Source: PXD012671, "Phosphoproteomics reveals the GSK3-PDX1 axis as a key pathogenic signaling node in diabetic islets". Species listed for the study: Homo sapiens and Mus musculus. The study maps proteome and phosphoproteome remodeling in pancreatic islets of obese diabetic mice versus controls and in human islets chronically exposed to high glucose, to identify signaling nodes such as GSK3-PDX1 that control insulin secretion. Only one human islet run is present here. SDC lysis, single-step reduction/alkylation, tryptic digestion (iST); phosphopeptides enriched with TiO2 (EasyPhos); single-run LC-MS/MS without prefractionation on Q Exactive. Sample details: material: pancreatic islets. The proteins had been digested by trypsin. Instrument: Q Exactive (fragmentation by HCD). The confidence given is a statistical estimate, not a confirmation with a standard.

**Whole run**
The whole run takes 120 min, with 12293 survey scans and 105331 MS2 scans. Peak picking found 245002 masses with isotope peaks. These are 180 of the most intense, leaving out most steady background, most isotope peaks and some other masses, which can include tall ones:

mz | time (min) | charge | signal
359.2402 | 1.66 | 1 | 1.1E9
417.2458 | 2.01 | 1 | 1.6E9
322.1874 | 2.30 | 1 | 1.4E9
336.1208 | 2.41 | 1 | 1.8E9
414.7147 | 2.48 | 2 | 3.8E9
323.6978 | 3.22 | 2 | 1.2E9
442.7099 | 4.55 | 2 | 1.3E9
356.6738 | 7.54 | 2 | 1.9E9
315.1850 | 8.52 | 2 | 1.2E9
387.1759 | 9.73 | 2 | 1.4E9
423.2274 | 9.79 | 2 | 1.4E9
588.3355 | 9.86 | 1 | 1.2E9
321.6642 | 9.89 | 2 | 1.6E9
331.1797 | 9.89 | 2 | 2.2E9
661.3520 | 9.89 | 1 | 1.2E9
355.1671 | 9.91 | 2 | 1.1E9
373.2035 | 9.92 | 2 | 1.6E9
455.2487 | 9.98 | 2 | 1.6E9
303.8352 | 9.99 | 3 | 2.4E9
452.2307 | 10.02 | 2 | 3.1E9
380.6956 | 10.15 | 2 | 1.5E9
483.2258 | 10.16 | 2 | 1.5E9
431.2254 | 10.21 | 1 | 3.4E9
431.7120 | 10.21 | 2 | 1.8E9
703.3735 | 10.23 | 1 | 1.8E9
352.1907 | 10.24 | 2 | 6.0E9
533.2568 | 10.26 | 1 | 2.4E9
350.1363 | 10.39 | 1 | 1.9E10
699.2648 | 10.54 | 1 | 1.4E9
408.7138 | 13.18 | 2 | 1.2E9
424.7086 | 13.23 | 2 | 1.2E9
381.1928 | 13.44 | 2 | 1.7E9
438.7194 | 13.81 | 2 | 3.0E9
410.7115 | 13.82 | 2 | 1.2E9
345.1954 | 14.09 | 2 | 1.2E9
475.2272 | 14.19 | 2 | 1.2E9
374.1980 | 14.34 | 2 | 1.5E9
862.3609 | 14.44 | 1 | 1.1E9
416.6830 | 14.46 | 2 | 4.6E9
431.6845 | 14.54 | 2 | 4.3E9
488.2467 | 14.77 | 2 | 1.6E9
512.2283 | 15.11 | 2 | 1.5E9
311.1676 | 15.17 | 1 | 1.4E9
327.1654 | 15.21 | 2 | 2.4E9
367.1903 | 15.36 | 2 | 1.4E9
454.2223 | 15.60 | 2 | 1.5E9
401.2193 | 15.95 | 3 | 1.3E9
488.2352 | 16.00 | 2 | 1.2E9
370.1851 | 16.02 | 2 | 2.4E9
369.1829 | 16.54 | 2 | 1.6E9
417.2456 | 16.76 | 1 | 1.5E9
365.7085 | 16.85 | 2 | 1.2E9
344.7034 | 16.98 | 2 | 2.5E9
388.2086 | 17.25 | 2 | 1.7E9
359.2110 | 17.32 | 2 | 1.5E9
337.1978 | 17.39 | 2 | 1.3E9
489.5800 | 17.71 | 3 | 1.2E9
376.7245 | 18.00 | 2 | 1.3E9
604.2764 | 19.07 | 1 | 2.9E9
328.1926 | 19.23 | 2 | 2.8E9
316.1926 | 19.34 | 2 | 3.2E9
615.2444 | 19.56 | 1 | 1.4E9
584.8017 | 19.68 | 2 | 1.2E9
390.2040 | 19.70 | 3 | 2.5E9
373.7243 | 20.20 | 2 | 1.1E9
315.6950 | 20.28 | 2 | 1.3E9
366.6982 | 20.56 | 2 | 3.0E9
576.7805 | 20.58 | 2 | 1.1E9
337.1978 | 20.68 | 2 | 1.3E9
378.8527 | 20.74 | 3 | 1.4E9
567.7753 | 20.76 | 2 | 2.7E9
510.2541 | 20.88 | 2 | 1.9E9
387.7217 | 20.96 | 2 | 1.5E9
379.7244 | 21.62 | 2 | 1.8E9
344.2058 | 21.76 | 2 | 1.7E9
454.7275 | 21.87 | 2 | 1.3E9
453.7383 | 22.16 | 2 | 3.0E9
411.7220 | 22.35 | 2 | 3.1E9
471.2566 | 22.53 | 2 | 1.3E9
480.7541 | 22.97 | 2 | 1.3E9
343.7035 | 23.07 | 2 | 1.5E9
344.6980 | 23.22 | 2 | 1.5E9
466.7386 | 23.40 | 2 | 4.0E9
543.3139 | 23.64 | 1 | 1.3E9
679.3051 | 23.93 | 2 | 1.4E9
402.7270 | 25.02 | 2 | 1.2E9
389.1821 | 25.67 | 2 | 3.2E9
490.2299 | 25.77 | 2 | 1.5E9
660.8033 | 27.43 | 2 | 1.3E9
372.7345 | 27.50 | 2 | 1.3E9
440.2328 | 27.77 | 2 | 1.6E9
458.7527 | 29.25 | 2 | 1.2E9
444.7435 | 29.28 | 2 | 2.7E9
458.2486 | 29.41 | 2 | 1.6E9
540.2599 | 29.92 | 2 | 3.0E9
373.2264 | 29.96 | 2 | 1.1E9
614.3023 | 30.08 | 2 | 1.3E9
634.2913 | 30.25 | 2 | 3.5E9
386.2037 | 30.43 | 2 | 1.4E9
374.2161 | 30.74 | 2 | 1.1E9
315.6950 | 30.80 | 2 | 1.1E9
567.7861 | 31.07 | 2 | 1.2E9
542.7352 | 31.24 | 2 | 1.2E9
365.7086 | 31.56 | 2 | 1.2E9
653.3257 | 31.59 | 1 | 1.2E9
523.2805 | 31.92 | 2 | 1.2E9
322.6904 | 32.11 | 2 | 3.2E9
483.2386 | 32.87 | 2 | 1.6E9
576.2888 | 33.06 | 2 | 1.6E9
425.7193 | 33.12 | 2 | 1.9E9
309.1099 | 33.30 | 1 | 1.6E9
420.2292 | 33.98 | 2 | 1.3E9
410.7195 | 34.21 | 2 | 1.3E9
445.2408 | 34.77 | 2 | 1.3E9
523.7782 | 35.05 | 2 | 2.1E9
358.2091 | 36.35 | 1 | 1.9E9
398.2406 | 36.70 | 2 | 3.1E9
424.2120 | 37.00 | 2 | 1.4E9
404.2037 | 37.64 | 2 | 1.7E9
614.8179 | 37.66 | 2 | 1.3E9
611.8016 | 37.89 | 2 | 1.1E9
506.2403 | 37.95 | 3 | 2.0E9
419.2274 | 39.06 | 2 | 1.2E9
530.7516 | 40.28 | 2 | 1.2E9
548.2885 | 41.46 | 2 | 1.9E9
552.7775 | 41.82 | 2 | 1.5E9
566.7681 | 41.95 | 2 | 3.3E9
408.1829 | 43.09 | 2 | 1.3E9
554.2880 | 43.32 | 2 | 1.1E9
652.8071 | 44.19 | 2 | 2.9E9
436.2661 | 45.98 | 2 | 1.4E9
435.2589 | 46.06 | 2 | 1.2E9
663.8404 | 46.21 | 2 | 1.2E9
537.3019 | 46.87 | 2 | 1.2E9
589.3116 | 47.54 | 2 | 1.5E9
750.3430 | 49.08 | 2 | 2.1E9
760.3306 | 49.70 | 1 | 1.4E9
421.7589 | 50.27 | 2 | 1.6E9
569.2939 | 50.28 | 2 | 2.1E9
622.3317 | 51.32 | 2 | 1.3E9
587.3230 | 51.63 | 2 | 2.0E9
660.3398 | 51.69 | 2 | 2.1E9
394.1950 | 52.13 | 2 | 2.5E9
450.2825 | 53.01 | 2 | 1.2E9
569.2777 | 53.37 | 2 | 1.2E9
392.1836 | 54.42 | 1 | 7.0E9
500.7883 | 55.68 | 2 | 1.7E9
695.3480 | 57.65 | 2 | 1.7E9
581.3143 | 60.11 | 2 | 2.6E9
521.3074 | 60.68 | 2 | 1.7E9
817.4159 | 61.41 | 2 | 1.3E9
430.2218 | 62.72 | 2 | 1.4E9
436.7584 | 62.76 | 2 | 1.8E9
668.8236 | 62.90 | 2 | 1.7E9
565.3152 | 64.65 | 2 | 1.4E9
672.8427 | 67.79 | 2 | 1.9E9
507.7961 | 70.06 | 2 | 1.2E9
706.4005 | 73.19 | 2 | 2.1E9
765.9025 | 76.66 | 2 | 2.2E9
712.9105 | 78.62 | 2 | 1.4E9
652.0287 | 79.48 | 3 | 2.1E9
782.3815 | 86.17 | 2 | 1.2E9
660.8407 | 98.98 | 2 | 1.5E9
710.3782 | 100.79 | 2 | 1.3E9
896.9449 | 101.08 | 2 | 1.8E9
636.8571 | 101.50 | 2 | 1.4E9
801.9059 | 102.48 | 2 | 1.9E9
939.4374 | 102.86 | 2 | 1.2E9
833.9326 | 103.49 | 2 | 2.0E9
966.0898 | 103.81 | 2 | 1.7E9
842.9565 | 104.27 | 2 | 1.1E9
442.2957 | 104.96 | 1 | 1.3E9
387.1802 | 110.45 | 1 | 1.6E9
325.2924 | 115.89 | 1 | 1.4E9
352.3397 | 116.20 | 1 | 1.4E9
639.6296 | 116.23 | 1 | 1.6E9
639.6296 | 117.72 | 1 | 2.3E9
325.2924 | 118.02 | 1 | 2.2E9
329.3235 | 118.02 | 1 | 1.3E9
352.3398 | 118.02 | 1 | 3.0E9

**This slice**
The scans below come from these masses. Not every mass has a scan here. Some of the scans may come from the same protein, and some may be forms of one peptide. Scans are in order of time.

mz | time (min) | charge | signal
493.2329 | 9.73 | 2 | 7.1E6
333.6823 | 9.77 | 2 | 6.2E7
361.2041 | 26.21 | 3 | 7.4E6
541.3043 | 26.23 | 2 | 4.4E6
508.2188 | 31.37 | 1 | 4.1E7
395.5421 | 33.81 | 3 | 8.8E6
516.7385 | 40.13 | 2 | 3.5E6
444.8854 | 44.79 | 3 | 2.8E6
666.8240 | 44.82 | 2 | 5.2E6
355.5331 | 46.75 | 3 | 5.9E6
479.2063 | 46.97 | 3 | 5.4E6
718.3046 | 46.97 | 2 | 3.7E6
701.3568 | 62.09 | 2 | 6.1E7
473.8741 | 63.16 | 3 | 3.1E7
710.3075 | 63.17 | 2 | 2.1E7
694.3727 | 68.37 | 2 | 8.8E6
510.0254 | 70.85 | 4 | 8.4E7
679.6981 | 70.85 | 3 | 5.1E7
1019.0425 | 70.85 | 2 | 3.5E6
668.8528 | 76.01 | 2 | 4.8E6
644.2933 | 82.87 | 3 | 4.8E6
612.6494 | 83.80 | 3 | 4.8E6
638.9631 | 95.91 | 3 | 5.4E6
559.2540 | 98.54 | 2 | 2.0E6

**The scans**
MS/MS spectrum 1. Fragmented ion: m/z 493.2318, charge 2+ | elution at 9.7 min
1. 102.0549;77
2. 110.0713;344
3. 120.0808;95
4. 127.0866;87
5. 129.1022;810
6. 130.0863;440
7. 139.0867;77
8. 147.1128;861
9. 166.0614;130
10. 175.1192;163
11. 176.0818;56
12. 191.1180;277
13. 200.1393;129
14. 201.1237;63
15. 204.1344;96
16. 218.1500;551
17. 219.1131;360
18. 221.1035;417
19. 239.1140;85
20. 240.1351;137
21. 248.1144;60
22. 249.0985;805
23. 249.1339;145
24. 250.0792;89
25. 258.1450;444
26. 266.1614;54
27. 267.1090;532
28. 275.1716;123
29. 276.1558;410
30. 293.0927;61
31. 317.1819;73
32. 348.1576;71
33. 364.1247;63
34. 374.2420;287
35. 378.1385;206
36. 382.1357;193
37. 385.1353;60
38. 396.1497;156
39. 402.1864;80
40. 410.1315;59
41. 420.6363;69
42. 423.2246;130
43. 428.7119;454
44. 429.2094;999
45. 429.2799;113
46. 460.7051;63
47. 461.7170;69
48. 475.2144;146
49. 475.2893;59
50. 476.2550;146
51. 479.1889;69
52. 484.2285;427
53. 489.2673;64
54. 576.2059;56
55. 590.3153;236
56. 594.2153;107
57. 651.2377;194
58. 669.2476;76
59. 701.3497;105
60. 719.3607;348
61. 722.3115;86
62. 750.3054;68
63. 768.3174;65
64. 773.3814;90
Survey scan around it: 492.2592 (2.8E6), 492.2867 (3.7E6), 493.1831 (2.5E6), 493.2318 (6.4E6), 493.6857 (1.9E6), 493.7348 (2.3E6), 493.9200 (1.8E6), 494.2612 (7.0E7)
Top hit: HEEDTVQK (medium, 75%); EHEDTVQK (very low, 20%)
Protein: Rab3 GTPase-activating protein non-catalytic subunit (Rab3gap2, Q8BMG7, Mus musculus), if the peptide is right
Peak identities (top candidate): {"Imm-E": 102.0549, "Imm-H": 110.0713, "y_1-H2O": 129.1022, "y_1-NH3": 130.0863, "y_1": 147.1128, "int. TV": 201.1237, "a_2": 239.1140, "b_2-H2O": 249.0985, "y_2-NH3": 258.1450, "b_2": 267.1090, "y_2": 275.1716, "y_3": 374.2420, "b_3-H2O": 378.1385, "b_3": 396.1497, "y_4": 475.2893, "precursor-H2O++": 484.2285, "y_5": 590.3153, "b_5-H2O": 594.2153, "y_6-H2O": 701.3497, "y_6": 719.3607}

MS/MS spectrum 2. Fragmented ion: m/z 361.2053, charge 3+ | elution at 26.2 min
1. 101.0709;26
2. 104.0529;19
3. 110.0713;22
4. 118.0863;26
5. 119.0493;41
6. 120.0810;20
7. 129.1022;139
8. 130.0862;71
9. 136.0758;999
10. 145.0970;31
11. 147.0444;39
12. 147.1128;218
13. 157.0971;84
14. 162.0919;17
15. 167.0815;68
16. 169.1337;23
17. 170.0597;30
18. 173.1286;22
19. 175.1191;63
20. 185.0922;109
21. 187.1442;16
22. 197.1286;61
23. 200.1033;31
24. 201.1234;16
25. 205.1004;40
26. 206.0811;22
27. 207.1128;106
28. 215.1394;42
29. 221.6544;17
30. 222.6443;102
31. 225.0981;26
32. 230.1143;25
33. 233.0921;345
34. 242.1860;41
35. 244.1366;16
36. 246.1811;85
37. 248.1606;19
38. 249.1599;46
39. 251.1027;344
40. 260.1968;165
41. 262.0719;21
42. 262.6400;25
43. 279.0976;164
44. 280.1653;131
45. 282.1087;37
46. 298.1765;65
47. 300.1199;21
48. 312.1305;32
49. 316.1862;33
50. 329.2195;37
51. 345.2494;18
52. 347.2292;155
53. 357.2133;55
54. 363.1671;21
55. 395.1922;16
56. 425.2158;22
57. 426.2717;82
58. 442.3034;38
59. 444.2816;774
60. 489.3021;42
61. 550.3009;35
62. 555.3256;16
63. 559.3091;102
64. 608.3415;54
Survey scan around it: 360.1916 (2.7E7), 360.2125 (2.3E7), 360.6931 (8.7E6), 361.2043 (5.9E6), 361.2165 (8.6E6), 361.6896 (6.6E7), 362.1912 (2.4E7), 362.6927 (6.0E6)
Top hit: SSHLSQPVVK (fairly high, 90%)
Protein: Doublecortin domain-containing protein 2 (DCDC2, Q9UHG0)
Peak identities: {"Imm-Q": 101.0709, "Imm-H": 110.0713, "y_1-H2O": 129.1022, "y_1-NH3": 130.0862, "y_1": 147.1128, "y_3++": 173.1286, "y_4++": 221.6544, "y_2": 246.1811, "b_3": 312.1305, "y_3": 345.2494, "b_4": 425.2158, "y_4": 442.3034}

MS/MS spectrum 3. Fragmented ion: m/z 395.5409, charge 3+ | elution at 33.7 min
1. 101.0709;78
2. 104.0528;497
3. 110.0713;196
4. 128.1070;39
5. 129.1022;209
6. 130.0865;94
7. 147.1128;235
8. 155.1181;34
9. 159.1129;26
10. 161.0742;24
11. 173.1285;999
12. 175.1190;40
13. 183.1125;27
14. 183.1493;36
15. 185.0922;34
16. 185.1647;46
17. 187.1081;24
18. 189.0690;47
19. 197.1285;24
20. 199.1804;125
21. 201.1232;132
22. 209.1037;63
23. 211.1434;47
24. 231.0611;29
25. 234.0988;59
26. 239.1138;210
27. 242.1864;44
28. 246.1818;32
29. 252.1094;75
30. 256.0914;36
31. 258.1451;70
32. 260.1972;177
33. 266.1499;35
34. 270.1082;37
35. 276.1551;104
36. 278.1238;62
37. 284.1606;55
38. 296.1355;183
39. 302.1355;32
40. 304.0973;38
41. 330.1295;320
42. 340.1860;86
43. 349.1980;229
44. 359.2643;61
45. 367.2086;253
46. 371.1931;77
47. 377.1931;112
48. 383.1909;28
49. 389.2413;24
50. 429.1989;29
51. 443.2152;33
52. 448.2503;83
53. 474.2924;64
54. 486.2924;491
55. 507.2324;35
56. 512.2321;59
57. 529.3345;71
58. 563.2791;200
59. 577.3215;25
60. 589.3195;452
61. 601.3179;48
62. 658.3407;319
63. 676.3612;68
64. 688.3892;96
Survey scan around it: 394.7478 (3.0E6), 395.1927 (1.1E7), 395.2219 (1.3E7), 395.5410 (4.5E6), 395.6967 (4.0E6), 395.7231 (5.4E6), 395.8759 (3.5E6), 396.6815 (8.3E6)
Top hit: AHAGSTMPSVVK (fairly high, 90%)
Protein: von Willebrand factor A domain-containing protein 5A (VWA5A, O00534)
Peak identities: {"Imm-M": 104.0528, "Imm-H": 110.0713, "y_1-H2O": 129.1022, "y_1-NH3": 130.0865, "y_1": 147.1128, "y_3++": 173.1285, "b_2": 209.1037, "y_2": 246.1818, "int. PSV-H2O": 266.1499, "int. PSV": 284.1606, "b_6-H2O": 507.2324, "y_5": 529.3345}

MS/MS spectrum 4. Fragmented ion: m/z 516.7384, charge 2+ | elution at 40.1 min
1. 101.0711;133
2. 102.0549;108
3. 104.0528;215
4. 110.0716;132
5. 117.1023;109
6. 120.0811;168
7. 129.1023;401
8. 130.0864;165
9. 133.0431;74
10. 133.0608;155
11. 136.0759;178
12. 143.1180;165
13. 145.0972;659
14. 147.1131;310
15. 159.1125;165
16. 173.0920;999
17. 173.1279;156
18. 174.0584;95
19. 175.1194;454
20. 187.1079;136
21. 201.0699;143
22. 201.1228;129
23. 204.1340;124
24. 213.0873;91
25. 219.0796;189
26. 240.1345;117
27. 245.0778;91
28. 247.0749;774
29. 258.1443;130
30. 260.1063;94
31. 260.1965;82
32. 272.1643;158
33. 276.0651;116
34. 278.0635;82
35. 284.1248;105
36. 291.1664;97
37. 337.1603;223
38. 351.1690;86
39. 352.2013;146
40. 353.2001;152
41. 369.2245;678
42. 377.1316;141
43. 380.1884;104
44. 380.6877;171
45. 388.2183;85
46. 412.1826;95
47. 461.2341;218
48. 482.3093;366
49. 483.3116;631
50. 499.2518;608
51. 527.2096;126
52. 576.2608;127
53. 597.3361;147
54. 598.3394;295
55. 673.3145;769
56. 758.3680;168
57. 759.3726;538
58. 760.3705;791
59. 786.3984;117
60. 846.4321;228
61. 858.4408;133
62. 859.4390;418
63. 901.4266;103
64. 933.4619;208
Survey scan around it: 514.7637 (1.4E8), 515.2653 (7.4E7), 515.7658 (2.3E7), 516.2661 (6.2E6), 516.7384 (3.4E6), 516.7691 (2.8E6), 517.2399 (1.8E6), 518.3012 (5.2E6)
Top hit: MDLPDAQDK (high, 99%)
Protein: GTP-binding protein 10 (GTPBP10, A4D1E9)
Peak identities: {"Imm-Q": 101.0711, "Imm-M": 104.0528, "y_1-H2O": 129.1023, "y_1-NH3": 130.0864, "y_1": 147.1131, "a_2": 219.0796, "b_2": 247.0749, "int. PDA": 284.1248, "y_6++": 337.1603, "int. PDAQ": 412.1826, "y_4": 461.2341, "int. PDAQD": 527.2096, "y_5": 576.2608, "y_6": 673.3145, "y_7": 786.3984, "y_8": 901.4266}

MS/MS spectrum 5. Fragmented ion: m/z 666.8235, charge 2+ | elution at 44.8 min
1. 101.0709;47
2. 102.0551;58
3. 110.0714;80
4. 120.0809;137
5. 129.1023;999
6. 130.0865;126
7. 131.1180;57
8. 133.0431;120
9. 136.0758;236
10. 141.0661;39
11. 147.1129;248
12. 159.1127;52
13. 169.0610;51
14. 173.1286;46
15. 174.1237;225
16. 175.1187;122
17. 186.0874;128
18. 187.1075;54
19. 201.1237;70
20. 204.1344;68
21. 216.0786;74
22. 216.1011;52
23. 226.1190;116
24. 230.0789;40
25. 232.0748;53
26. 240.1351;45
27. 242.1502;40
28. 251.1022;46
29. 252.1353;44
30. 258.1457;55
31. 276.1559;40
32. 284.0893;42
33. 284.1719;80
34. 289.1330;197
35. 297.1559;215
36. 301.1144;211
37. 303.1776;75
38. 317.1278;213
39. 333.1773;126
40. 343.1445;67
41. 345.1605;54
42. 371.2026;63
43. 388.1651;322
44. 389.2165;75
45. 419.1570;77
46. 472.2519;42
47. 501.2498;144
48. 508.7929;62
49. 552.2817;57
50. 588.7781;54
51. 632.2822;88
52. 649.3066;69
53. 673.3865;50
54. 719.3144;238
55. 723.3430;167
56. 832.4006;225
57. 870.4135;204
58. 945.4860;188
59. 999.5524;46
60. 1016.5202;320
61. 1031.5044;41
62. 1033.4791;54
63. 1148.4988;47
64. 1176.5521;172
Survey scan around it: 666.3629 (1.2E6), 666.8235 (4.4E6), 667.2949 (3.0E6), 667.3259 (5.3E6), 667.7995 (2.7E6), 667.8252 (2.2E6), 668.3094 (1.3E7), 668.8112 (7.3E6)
Top hit: [Carbamidomethyl]-VC[Carbamidomethyl]ALLSC[Carbamidomethyl]TSHK (fairly high, 90%)
Protein: Aldo-keto reductase family 1 member B1 (AKR1B1, P15121)
Peak identities: {"Imm-H": 110.0714, "a_1": 129.1023, "y_1-NH3": 130.0865, "Imm-C(cam)": 133.0431, "y_1": 147.1129, "int. LS-CO": 173.1286, "int. LS": 201.1237, "int. C[Carbamidomethyl]A": 232.0748, "y_2": 284.1719, "a_2": 289.1330, "b_2": 317.1278, "int. C[Carbamidomethyl]AL": 345.1605, "y_3": 371.2026, "b_3": 388.1651, "y_4": 472.2519, "b_4": 501.2498, "y_10++": 588.7781, "y_5": 632.2822, "y_6": 719.3144, "y_7": 832.4006, "y_8": 945.4860, "y_9": 1016.5202, "y_10": 1176.5521}

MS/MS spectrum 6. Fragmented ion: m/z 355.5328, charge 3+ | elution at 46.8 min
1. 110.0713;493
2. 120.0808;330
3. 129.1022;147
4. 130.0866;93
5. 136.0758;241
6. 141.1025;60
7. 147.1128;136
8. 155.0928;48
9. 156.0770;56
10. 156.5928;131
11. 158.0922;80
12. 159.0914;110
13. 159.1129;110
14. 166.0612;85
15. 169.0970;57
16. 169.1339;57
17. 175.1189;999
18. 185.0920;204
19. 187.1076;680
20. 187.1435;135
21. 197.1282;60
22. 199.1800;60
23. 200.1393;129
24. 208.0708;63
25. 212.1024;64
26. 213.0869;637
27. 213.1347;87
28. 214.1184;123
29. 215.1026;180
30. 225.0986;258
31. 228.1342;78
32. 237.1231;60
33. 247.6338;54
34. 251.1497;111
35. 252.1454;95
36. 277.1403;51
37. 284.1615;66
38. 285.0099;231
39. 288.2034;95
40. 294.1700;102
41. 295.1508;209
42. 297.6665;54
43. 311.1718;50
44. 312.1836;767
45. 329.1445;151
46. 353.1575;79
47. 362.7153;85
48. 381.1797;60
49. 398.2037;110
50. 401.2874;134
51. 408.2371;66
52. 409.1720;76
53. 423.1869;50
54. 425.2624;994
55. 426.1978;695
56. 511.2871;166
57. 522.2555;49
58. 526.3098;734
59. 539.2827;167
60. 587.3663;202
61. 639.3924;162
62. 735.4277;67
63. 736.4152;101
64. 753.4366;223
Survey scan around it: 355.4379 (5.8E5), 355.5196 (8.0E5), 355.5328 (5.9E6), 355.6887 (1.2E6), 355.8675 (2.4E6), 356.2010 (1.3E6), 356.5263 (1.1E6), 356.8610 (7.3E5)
Top hit: PDVNLTIHR (high, 99%)
Protein: von Willebrand factor A domain-containing protein 5A (VWA5A, O00534)
Peak identities: {"Imm-H": 110.0713, "y_2++": 156.5928, "y_1-NH3": 158.0922, "y_1": 175.1189, "a_2": 185.0920, "int. DV-CO": 187.1076, "int. NL-CO": 200.1393, "b_2": 213.0869, "y_3++": 213.1347, "int. VN": 214.1184, "int. DV": 215.1026, "int. NL": 228.1342, "int. IH": 251.1497, "a_3": 284.1615, "y_2-H2O": 294.1700, "y_2-NH3": 295.1508, "int. DVN": 329.1445, "a_4": 398.2037, "y_3-NH3": 408.2371, "b_4-NH3": 409.1720, "y_3": 425.2624, "b_4": 426.1978, "a_5": 511.2871, "b_5-NH3": 522.2555, "y_4": 526.3098, "b_5": 539.2827, "y_5": 639.3924, "y_6-H2O": 735.4277, "y_6-NH3": 736.4152, "y_6": 753.4366}

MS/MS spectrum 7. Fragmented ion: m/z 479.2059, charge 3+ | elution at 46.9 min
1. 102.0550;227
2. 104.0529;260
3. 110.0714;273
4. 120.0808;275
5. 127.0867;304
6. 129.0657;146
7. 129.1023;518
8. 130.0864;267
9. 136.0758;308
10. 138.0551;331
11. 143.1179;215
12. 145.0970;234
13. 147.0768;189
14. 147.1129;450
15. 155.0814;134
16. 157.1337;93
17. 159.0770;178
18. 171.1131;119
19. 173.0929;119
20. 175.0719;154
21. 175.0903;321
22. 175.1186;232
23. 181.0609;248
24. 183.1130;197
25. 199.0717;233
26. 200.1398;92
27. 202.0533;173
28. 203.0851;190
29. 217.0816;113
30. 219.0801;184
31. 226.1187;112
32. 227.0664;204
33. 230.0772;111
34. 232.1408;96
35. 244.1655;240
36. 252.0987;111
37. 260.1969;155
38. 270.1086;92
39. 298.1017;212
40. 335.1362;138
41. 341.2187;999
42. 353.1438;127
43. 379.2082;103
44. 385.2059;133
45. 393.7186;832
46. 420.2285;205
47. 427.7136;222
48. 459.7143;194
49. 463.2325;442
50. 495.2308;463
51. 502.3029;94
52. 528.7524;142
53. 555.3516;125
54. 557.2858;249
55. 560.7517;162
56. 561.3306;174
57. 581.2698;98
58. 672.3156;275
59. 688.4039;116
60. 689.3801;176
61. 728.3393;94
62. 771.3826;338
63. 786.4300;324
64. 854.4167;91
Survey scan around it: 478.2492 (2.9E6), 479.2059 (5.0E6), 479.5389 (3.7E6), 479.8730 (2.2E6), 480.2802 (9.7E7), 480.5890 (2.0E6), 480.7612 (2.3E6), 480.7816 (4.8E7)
Top hit: EDAMAM[Oxidation]VDHC[Carbamidomethyl]LK (high, 99%)
Protein: Matrin-3 (MATR3, P43243)
Peak identities: {"a_1": 102.0550, "Imm-M": 104.0529, "Imm-H": 110.0714, "y_1-H2O": 129.1023, "y_1-NH3": 130.0864, "y_1": 147.1129, "a_2": 217.0816, "b_2-H2O": 227.0664, "y_2": 260.1969, "b_3-H2O": 298.1017, "y_3": 420.2285, "y_7-CH4SO++": 427.7136, "y_7++": 459.7143, "y_8-CH4SO++": 463.2325, "y_8++": 495.2308, "y_9-CH4SO++": 528.7524, "y_4": 557.2858, "y_9++": 560.7517, "y_5": 672.3156, "y_6": 771.3826, "y_7-CH4SO": 854.4167}

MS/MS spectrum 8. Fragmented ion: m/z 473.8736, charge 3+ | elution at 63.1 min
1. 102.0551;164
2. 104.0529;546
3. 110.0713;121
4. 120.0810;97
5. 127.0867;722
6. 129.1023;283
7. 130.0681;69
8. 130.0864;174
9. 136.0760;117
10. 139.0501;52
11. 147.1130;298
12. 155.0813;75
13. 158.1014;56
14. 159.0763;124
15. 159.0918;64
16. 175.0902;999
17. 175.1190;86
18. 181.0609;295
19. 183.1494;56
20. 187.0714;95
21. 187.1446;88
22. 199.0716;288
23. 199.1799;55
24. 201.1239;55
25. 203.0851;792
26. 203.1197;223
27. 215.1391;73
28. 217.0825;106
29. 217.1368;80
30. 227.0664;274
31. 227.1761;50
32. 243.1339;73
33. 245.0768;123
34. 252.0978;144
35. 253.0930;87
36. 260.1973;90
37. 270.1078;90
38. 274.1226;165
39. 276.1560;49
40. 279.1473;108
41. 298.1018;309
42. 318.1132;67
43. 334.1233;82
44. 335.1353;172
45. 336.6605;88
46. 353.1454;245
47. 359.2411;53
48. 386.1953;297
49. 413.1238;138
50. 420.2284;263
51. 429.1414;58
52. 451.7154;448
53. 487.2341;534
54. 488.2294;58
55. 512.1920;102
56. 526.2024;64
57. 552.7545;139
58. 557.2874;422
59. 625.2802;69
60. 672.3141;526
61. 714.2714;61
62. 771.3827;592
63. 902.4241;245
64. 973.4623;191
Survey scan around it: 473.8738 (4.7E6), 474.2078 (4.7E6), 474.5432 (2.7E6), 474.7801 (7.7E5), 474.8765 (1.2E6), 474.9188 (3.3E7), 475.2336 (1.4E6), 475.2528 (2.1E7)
Relative to scan 7, the neutral mass is about 16.00 Da lighter. Recurring here: that scan's y_1, y_2, y_3, y_4, y_5 and y_6. Moved by the same mass, divided by the ion's charge: scan 7's y_7++ to 451.7154, y_8++ to 487.2341, y_9++ to 552.7545.
Top hit: EDAMAMVDHC[Carbamidomethyl]LK (high, 99%)
Protein: Matrin-3 (MATR3, P43243)
Peak identities: {"a_1": 102.0551, "Imm-M": 104.0529, "Imm-H": 110.0713, "y_1-H2O": 129.1023, "y_1-NH3": 130.0864, "y_1": 147.1130, "int. DA-CO": 159.0763, "int. AM-CO": 175.0902, "int. DA": 187.0714, "int. AM": 203.0851, "a_2": 217.0825, "b_2-H2O": 227.0664, "b_2": 245.0768, "int. DH": 253.0930, "y_2": 260.1973, "int. C[Carbamidomethyl]L": 274.1226, "y_4++": 279.1473, "b_3-H2O": 298.1018, "int. DAM": 318.1132, "int. MAM": 334.1233, "y_5++": 336.6605, "y_6++": 386.1953, "int. DHC[Carbamidomethyl]": 413.1238, "y_3": 420.2284, "b_4-H2O": 429.1414, "y_7++": 451.7154, "y_8++": 487.2341, "int. VDHC[Carbamidomethyl]": 512.1920, "y_9++": 552.7545, "y_4": 557.2874, "y_5": 672.3141, "y_6": 771.3827, "y_7": 902.4241, "y_8": 973.4623}

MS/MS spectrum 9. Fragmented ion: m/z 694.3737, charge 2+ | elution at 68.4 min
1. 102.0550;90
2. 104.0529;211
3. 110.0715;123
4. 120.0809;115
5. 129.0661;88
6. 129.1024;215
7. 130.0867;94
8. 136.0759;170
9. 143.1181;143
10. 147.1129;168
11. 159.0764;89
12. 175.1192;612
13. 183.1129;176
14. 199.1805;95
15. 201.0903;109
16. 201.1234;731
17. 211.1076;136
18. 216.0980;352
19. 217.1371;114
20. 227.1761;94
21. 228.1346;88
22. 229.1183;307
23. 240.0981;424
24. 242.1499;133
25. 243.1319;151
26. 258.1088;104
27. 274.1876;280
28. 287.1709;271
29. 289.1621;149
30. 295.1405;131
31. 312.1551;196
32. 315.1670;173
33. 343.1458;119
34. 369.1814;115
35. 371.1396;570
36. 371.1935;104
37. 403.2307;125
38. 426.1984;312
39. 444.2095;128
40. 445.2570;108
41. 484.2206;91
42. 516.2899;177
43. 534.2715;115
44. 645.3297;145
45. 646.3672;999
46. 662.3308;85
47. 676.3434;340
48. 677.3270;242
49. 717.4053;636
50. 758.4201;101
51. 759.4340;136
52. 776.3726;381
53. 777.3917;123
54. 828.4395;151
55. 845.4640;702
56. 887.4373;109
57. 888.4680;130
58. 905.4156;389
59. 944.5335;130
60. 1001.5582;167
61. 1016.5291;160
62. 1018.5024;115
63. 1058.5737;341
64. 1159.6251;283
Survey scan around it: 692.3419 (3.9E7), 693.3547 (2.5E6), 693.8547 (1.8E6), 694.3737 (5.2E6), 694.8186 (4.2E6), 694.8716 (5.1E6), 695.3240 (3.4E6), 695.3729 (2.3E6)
Top hit: EVTGGVQAPFGAVR (high, 99%)
Protein: Doublecortin domain-containing protein 2 (DCDC2, Q9UHG0)
Peak identities: {"a_1": 102.0550, "Imm-F": 120.0809, "int. GA": 129.0661, "int. TG": 159.0764, "y_1": 175.1192, "a_2": 201.1234, "b_2-H2O": 211.1076, "int. TGG": 216.0980, "int. VQ": 228.1346, "b_2": 229.1183, "y_2": 274.1876, "b_3-H2O": 312.1551, "int. VTGG": 315.1670, "b_4-H2O": 369.1814, "b_5-H2O": 426.1984, "b_5": 444.2095, "y_6": 646.3672, "y_7": 717.4053, "y_8-NH3": 828.4395, "y_8": 845.4640, "y_9": 944.5335, "y_10": 1001.5582, "y_11": 1058.5737, "y_12": 1159.6251}

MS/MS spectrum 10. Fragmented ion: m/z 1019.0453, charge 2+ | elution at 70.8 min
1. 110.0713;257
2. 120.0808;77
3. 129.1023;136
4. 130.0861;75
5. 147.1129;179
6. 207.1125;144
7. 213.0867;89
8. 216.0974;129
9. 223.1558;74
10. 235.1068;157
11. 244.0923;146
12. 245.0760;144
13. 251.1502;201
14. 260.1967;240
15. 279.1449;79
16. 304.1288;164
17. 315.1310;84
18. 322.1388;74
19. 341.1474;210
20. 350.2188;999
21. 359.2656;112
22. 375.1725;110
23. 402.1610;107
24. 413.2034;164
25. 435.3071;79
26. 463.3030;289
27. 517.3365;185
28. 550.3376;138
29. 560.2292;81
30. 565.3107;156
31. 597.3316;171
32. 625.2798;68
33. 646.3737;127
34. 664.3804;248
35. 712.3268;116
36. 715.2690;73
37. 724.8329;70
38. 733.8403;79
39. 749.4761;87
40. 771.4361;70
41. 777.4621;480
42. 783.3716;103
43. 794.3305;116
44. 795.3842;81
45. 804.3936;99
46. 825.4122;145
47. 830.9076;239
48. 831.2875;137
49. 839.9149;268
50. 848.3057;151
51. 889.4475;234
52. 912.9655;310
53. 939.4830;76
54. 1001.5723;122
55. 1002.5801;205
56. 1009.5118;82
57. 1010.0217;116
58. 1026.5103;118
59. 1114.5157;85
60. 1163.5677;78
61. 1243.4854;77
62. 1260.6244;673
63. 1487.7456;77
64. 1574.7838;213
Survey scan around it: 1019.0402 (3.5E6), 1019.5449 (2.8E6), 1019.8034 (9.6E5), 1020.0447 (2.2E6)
Top hit: VIHLSNLPHSGYSDSAVLK (high, 99%)
Protein: Matrin-3 (MATR3, P43243)
Peak identities: {"Imm-H": 110.0713, "y_1-H2O": 129.1023, "y_1-NH3": 130.0861, "y_1": 147.1129, "int. IH-CO": 223.1558, "int. IH": 251.1502, "y_2": 260.1967, "b_3": 350.2188, "y_3": 359.2656, "a_4": 435.3071, "b_4": 463.3030, "y_5": 517.3365, "b_5": 550.3376, "b_6-H2O": 646.3737, "b_6": 664.3804, "b_7": 777.4621, "b_15-H2O++": 795.3842, "b_15++": 804.3936, "b_16-H2O++": 830.9076, "b_16++": 839.9149, "b_17++": 889.4475, "y_17++": 912.9655, "y_9": 939.4830, "y_10": 1026.5103, "y_11": 1163.5677, "y_12": 1260.6244, "y_14": 1487.7456, "y_15": 1574.7838}

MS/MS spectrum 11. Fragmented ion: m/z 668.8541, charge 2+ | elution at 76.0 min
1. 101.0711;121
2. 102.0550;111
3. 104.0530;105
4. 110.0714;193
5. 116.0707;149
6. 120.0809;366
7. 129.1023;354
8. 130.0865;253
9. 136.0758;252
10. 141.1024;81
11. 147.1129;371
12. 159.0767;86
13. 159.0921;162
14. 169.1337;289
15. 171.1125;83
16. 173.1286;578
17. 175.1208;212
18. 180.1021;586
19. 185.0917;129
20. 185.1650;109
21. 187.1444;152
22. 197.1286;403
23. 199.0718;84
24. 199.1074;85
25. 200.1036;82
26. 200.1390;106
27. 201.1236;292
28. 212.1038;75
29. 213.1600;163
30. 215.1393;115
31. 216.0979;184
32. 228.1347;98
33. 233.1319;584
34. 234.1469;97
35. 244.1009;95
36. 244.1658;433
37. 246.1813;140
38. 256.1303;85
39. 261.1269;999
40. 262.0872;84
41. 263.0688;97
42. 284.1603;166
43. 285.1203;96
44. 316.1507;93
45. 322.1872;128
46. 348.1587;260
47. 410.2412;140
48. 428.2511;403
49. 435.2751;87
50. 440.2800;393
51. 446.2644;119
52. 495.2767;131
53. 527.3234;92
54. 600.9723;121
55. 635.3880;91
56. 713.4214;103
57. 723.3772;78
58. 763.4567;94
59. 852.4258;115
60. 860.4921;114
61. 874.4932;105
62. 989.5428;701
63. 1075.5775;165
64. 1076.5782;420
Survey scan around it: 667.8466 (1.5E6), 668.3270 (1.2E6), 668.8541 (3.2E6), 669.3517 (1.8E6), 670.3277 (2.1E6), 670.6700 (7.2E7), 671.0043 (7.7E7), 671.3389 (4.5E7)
Top hit: M[Oxidation]LSPEQTVIFR (high, 99%)
Protein: von Willebrand factor A domain-containing protein 5A (VWA5A, O00534)
Peak identities: {"Imm-Q": 101.0711, "Imm-E": 102.0550, "Imm-M": 104.0530, "Imm-F": 120.0809, "y_1": 175.1208, "b_2-CH4SO": 197.1286, "a_2": 233.1319, "b_2": 261.1269, "b_3-CH4SO": 284.1603, "y_2": 322.1872, "b_3": 348.1587, "y_3": 435.2751, "y_8++": 495.2767, "y_5": 635.3880, "y_6": 763.4567, "y_7-H2O": 874.4932, "y_8": 989.5428, "y_9": 1076.5782}

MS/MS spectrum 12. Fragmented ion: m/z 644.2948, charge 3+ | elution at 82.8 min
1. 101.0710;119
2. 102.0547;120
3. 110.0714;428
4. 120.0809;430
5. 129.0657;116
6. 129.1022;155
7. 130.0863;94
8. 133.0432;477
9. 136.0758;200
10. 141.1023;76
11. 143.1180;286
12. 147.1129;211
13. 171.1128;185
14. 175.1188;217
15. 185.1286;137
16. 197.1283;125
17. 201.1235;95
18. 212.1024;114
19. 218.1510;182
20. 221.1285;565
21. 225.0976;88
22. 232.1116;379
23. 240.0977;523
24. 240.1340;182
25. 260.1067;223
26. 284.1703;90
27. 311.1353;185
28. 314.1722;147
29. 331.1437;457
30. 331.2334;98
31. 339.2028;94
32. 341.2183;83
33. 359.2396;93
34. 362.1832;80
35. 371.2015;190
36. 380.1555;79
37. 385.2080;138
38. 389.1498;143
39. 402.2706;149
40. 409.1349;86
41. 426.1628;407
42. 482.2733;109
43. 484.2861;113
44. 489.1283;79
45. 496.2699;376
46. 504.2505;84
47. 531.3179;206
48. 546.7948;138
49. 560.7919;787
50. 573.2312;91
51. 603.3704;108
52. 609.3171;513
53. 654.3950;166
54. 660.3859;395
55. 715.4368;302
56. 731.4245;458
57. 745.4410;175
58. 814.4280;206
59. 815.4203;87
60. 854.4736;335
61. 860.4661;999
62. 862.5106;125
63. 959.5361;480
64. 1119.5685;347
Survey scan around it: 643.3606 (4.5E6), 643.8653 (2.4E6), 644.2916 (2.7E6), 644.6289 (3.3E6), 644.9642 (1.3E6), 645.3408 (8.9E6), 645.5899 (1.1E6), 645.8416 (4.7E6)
Top hit: TFQM[Oxidation]DDYSLC[Carbamidomethyl]GLISHK (fairly high, 90%)
Protein: von Willebrand factor A domain-containing protein 5A (VWA5A, O00534)
Peak identities: {"Imm-Q": 101.0710, "Imm-H": 110.0714, "Imm-F": 120.0809, "y_1-H2O": 129.1022, "y_1-NH3": 130.0863, "Imm-C(cam)": 133.0432, "Imm-Y": 136.0758, "y_1": 147.1129, "a_2": 221.1285, "y_2": 284.1703, "y_3": 371.2015, "y_4": 484.2861, "y_6": 654.3950, "y_7": 814.4280}

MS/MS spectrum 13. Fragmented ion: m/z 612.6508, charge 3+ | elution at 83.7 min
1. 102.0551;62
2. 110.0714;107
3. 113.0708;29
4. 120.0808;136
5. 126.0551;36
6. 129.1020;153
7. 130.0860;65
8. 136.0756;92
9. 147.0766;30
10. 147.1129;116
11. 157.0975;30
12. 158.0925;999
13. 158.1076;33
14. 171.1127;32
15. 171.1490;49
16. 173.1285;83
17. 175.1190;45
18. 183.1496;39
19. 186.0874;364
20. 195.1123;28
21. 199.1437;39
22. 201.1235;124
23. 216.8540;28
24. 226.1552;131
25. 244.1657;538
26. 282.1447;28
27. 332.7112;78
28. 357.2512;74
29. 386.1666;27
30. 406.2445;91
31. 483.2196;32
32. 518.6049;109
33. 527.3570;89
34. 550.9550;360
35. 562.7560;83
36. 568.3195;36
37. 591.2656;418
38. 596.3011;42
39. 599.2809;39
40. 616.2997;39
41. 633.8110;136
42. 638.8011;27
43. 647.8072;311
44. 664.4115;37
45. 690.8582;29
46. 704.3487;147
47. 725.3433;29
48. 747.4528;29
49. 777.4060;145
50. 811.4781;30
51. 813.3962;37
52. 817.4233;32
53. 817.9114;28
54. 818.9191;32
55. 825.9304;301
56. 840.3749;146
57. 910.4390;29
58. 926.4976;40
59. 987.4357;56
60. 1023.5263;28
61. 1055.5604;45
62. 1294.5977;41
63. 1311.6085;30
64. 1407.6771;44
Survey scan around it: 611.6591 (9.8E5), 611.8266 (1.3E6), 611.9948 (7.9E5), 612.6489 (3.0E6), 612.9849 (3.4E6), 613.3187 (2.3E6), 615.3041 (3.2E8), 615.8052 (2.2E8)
Top hit: [Carbamidomethyl]-GAPPSSNIEDFHGLLPK (medium, 70%)
Protein: Matrin-3 (MATR3, P43243), if the peptide is right
Peak identities: {"Imm-E": 102.0551, "Imm-H": 110.0714, "Imm-F": 120.0808, "y_1-H2O": 129.1020, "y_1-NH3": 130.0860, "y_1": 147.1129, "a_2": 158.0925, "int. GL": 171.1127, "b_2": 186.0874, "int. PP": 195.1123, "y_2-H2O": 226.1552, "y_2": 244.1657, "int. PPS": 282.1447, "y_6++": 332.7112, "y_3": 357.2512, "int. PSSN": 386.1666, "y_7++": 406.2445, "int. PPSSN": 483.2196, "y_14+++": 518.6049, "y_5": 527.3570, "y_15+++": 550.9550, "int. PPSSNI": 596.3011, "y_6": 664.4115, "y_14++": 777.4060, "y_7": 811.4781, "y_15-NH3++": 817.4233, "y_15++": 825.9304, "b_9": 910.4390, "y_8": 926.4976, "y_9": 1055.5604}

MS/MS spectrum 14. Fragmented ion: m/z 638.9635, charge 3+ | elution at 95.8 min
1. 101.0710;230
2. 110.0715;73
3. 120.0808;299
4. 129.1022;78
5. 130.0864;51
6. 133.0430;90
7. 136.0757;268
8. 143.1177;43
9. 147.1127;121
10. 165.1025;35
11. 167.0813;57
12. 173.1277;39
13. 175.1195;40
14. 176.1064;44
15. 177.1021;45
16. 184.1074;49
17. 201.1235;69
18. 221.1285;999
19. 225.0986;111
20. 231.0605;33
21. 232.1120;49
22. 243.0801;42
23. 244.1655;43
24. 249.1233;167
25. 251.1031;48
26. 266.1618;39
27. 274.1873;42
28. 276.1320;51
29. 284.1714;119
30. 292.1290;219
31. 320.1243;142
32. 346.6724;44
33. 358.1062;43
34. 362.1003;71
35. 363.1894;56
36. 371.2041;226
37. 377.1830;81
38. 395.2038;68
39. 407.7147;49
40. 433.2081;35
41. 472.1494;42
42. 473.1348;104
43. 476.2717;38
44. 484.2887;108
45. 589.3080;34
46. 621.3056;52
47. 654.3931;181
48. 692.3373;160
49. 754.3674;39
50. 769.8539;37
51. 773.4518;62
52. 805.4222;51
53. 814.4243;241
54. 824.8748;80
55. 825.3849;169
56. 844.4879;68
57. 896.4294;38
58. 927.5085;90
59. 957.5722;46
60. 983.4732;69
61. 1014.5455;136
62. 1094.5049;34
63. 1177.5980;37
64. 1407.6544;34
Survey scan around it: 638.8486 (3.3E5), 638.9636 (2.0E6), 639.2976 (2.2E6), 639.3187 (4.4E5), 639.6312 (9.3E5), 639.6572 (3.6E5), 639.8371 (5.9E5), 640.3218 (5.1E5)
Against scan 12, the neutral mass is about 15.99 Da lighter. Shared peaks include that scan's y_1, y_2, y_3, y_4, y_6 and y_7.
Top hit: TFQMDDYSLC[Carbamidomethyl]GLISHK (high, 99%)
Protein: von Willebrand factor A domain-containing protein 5A (VWA5A, O00534)
Peak identities: {"Imm-Q": 101.0710, "Imm-H": 110.0715, "Imm-F": 120.0808, "y_1-H2O": 129.1022, "y_1-NH3": 130.0864, "Imm-C(cam)": 133.0430, "Imm-Y": 136.0757, "y_1": 147.1127, "int. SL-CO": 173.1277, "y_3-H2O++": 177.1021, "int. SL": 201.1235, "a_2": 221.1285, "int. SH": 225.0986, "int. DD": 231.0605, "b_2": 249.1233, "int. YS": 251.1031, "y_2-H2O": 266.1618, "int. FQ": 276.1320, "y_2": 284.1714, "int. MDD": 362.1003, "y_3": 371.2041, "b_3": 377.1830, "y_7++": 407.7147, "y_4": 484.2887, "y_10++": 589.3080, "y_6": 654.3931, "y_13++": 769.8539, "y_7": 814.4243, "y_14-H2O++": 824.8748, "y_8": 927.5085, "y_9": 1014.5455, "y_10": 1177.5980, "y_12": 1407.6544}

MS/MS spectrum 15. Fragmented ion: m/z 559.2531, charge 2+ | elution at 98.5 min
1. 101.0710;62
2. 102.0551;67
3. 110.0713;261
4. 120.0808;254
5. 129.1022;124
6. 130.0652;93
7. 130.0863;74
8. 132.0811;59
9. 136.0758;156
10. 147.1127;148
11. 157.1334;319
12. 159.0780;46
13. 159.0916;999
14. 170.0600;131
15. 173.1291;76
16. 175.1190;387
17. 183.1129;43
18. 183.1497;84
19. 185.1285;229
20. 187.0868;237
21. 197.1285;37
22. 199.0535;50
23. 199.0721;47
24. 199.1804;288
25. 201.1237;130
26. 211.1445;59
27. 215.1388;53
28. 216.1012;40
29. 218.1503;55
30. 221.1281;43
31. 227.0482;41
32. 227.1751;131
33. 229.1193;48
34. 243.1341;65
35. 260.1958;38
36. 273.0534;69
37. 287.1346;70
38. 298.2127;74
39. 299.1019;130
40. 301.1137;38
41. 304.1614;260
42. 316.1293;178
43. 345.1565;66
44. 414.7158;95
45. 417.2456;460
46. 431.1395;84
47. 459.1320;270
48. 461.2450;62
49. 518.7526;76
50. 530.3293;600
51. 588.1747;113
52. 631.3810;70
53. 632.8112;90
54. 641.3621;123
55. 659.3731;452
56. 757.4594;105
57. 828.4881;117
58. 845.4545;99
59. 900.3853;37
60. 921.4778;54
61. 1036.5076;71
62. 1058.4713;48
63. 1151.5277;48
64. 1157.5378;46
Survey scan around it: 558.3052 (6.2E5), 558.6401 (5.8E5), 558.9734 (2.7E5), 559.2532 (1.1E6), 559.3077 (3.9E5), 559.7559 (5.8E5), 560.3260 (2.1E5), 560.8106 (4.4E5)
Top hit: C[Pyro-carbamidomethyl]EWELLER (medium, 75%)
Protein: von Willebrand factor A domain-containing protein 5A (VWA5A, O00534), if the peptide is right
Peak identities: {"Imm-E": 102.0551, "Imm-W": 159.0916, "y_1": 175.1190, "int. LL-CO": 199.1804, "int. EL-CO": 215.1388, "int. LL": 227.1751, "int. EL": 243.1341, "b_2": 273.0534, "y_2-NH3": 287.1346, "y_2": 304.1614, "int. EW": 316.1293, "y_6-NH3++": 414.7158, "y_3": 417.2456, "a_3": 431.1395, "b_3": 459.1320, "y_4": 530.3293, "b_4": 588.1747, "y_5-H2O": 641.3621, "y_5": 659.3731, "y_6": 845.4545}

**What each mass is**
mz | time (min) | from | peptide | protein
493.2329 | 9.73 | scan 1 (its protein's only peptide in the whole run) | HEEDTVQK (uncertain) | Rab3gap2, if the peptide is right (rests on one peptide)
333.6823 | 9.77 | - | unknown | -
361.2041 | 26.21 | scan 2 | SSHLSQPVVK | DCDC2
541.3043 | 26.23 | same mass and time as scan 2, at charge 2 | SSHLSQPVVK | DCDC2
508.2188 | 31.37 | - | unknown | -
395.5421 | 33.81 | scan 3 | AHAGSTMPSVVK | VWA5A
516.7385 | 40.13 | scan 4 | MDLPDAQDK | GTPBP10
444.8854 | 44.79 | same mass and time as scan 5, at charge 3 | [Carbamidomethyl]-VC[Carbamidomethyl]ALLSC[Carbamidomethyl]TSHK | AKR1B1
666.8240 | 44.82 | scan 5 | [Carbamidomethyl]-VC[Carbamidomethyl]ALLSC[Carbamidomethyl]TSHK | AKR1B1
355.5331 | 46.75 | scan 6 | PDVNLTIHR | VWA5A
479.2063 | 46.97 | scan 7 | EDAMAM[Oxidation]VDHC[Carbamidomethyl]LK | MATR3
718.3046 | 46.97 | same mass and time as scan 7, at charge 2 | EDAMAM[Oxidation]VDHC[Carbamidomethyl]LK | MATR3
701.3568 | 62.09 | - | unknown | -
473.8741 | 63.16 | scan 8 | EDAMAMVDHC[Carbamidomethyl]LK | MATR3
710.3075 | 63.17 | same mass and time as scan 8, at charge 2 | EDAMAMVDHC[Carbamidomethyl]LK | MATR3
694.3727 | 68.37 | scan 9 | EVTGGVQAPFGAVR | DCDC2
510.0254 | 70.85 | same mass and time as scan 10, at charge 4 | VIHLSNLPHSGYSDSAVLK | MATR3
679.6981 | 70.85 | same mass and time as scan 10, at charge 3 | VIHLSNLPHSGYSDSAVLK | MATR3
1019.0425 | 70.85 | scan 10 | VIHLSNLPHSGYSDSAVLK | MATR3
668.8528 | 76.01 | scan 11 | M[Oxidation]LSPEQTVIFR | VWA5A
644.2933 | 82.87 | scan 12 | TFQM[Oxidation]DDYSLC[Carbamidomethyl]GLISHK | VWA5A
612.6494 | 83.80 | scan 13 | [Carbamidomethyl]-GAPPSSNIEDFHGLLPK (uncertain) | MATR3, if the peptide is right
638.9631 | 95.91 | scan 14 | TFQMDDYSLC[Carbamidomethyl]GLISHK | VWA5A
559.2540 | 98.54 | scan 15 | C[Pyro-carbamidomethyl]EWELLER (uncertain) | VWA5A, if the peptide is right

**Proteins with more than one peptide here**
- Scans 2 and 9: 2 peptides of Doublecortin domain-containing protein 2 (DCDC2, Q9UHG0). These scans cover residues 8-17 and 50-63 of its 476 residues.
- Scans 3, 6, 11, 12 and 14: 4 peptides of von Willebrand factor A domain-containing protein 5A (VWA5A, O00534). These scans cover residues 483-493, 539-547, 654-669 and 758-769 of its 786 residues. Scan 15 may belong here too.
- Scans 7, 8 and 10: 2 peptides of Matrin-3 (MATR3, P43243). These scans cover residues 497-515 and 543-554 of its 847 residues. Scan 13 may belong here too.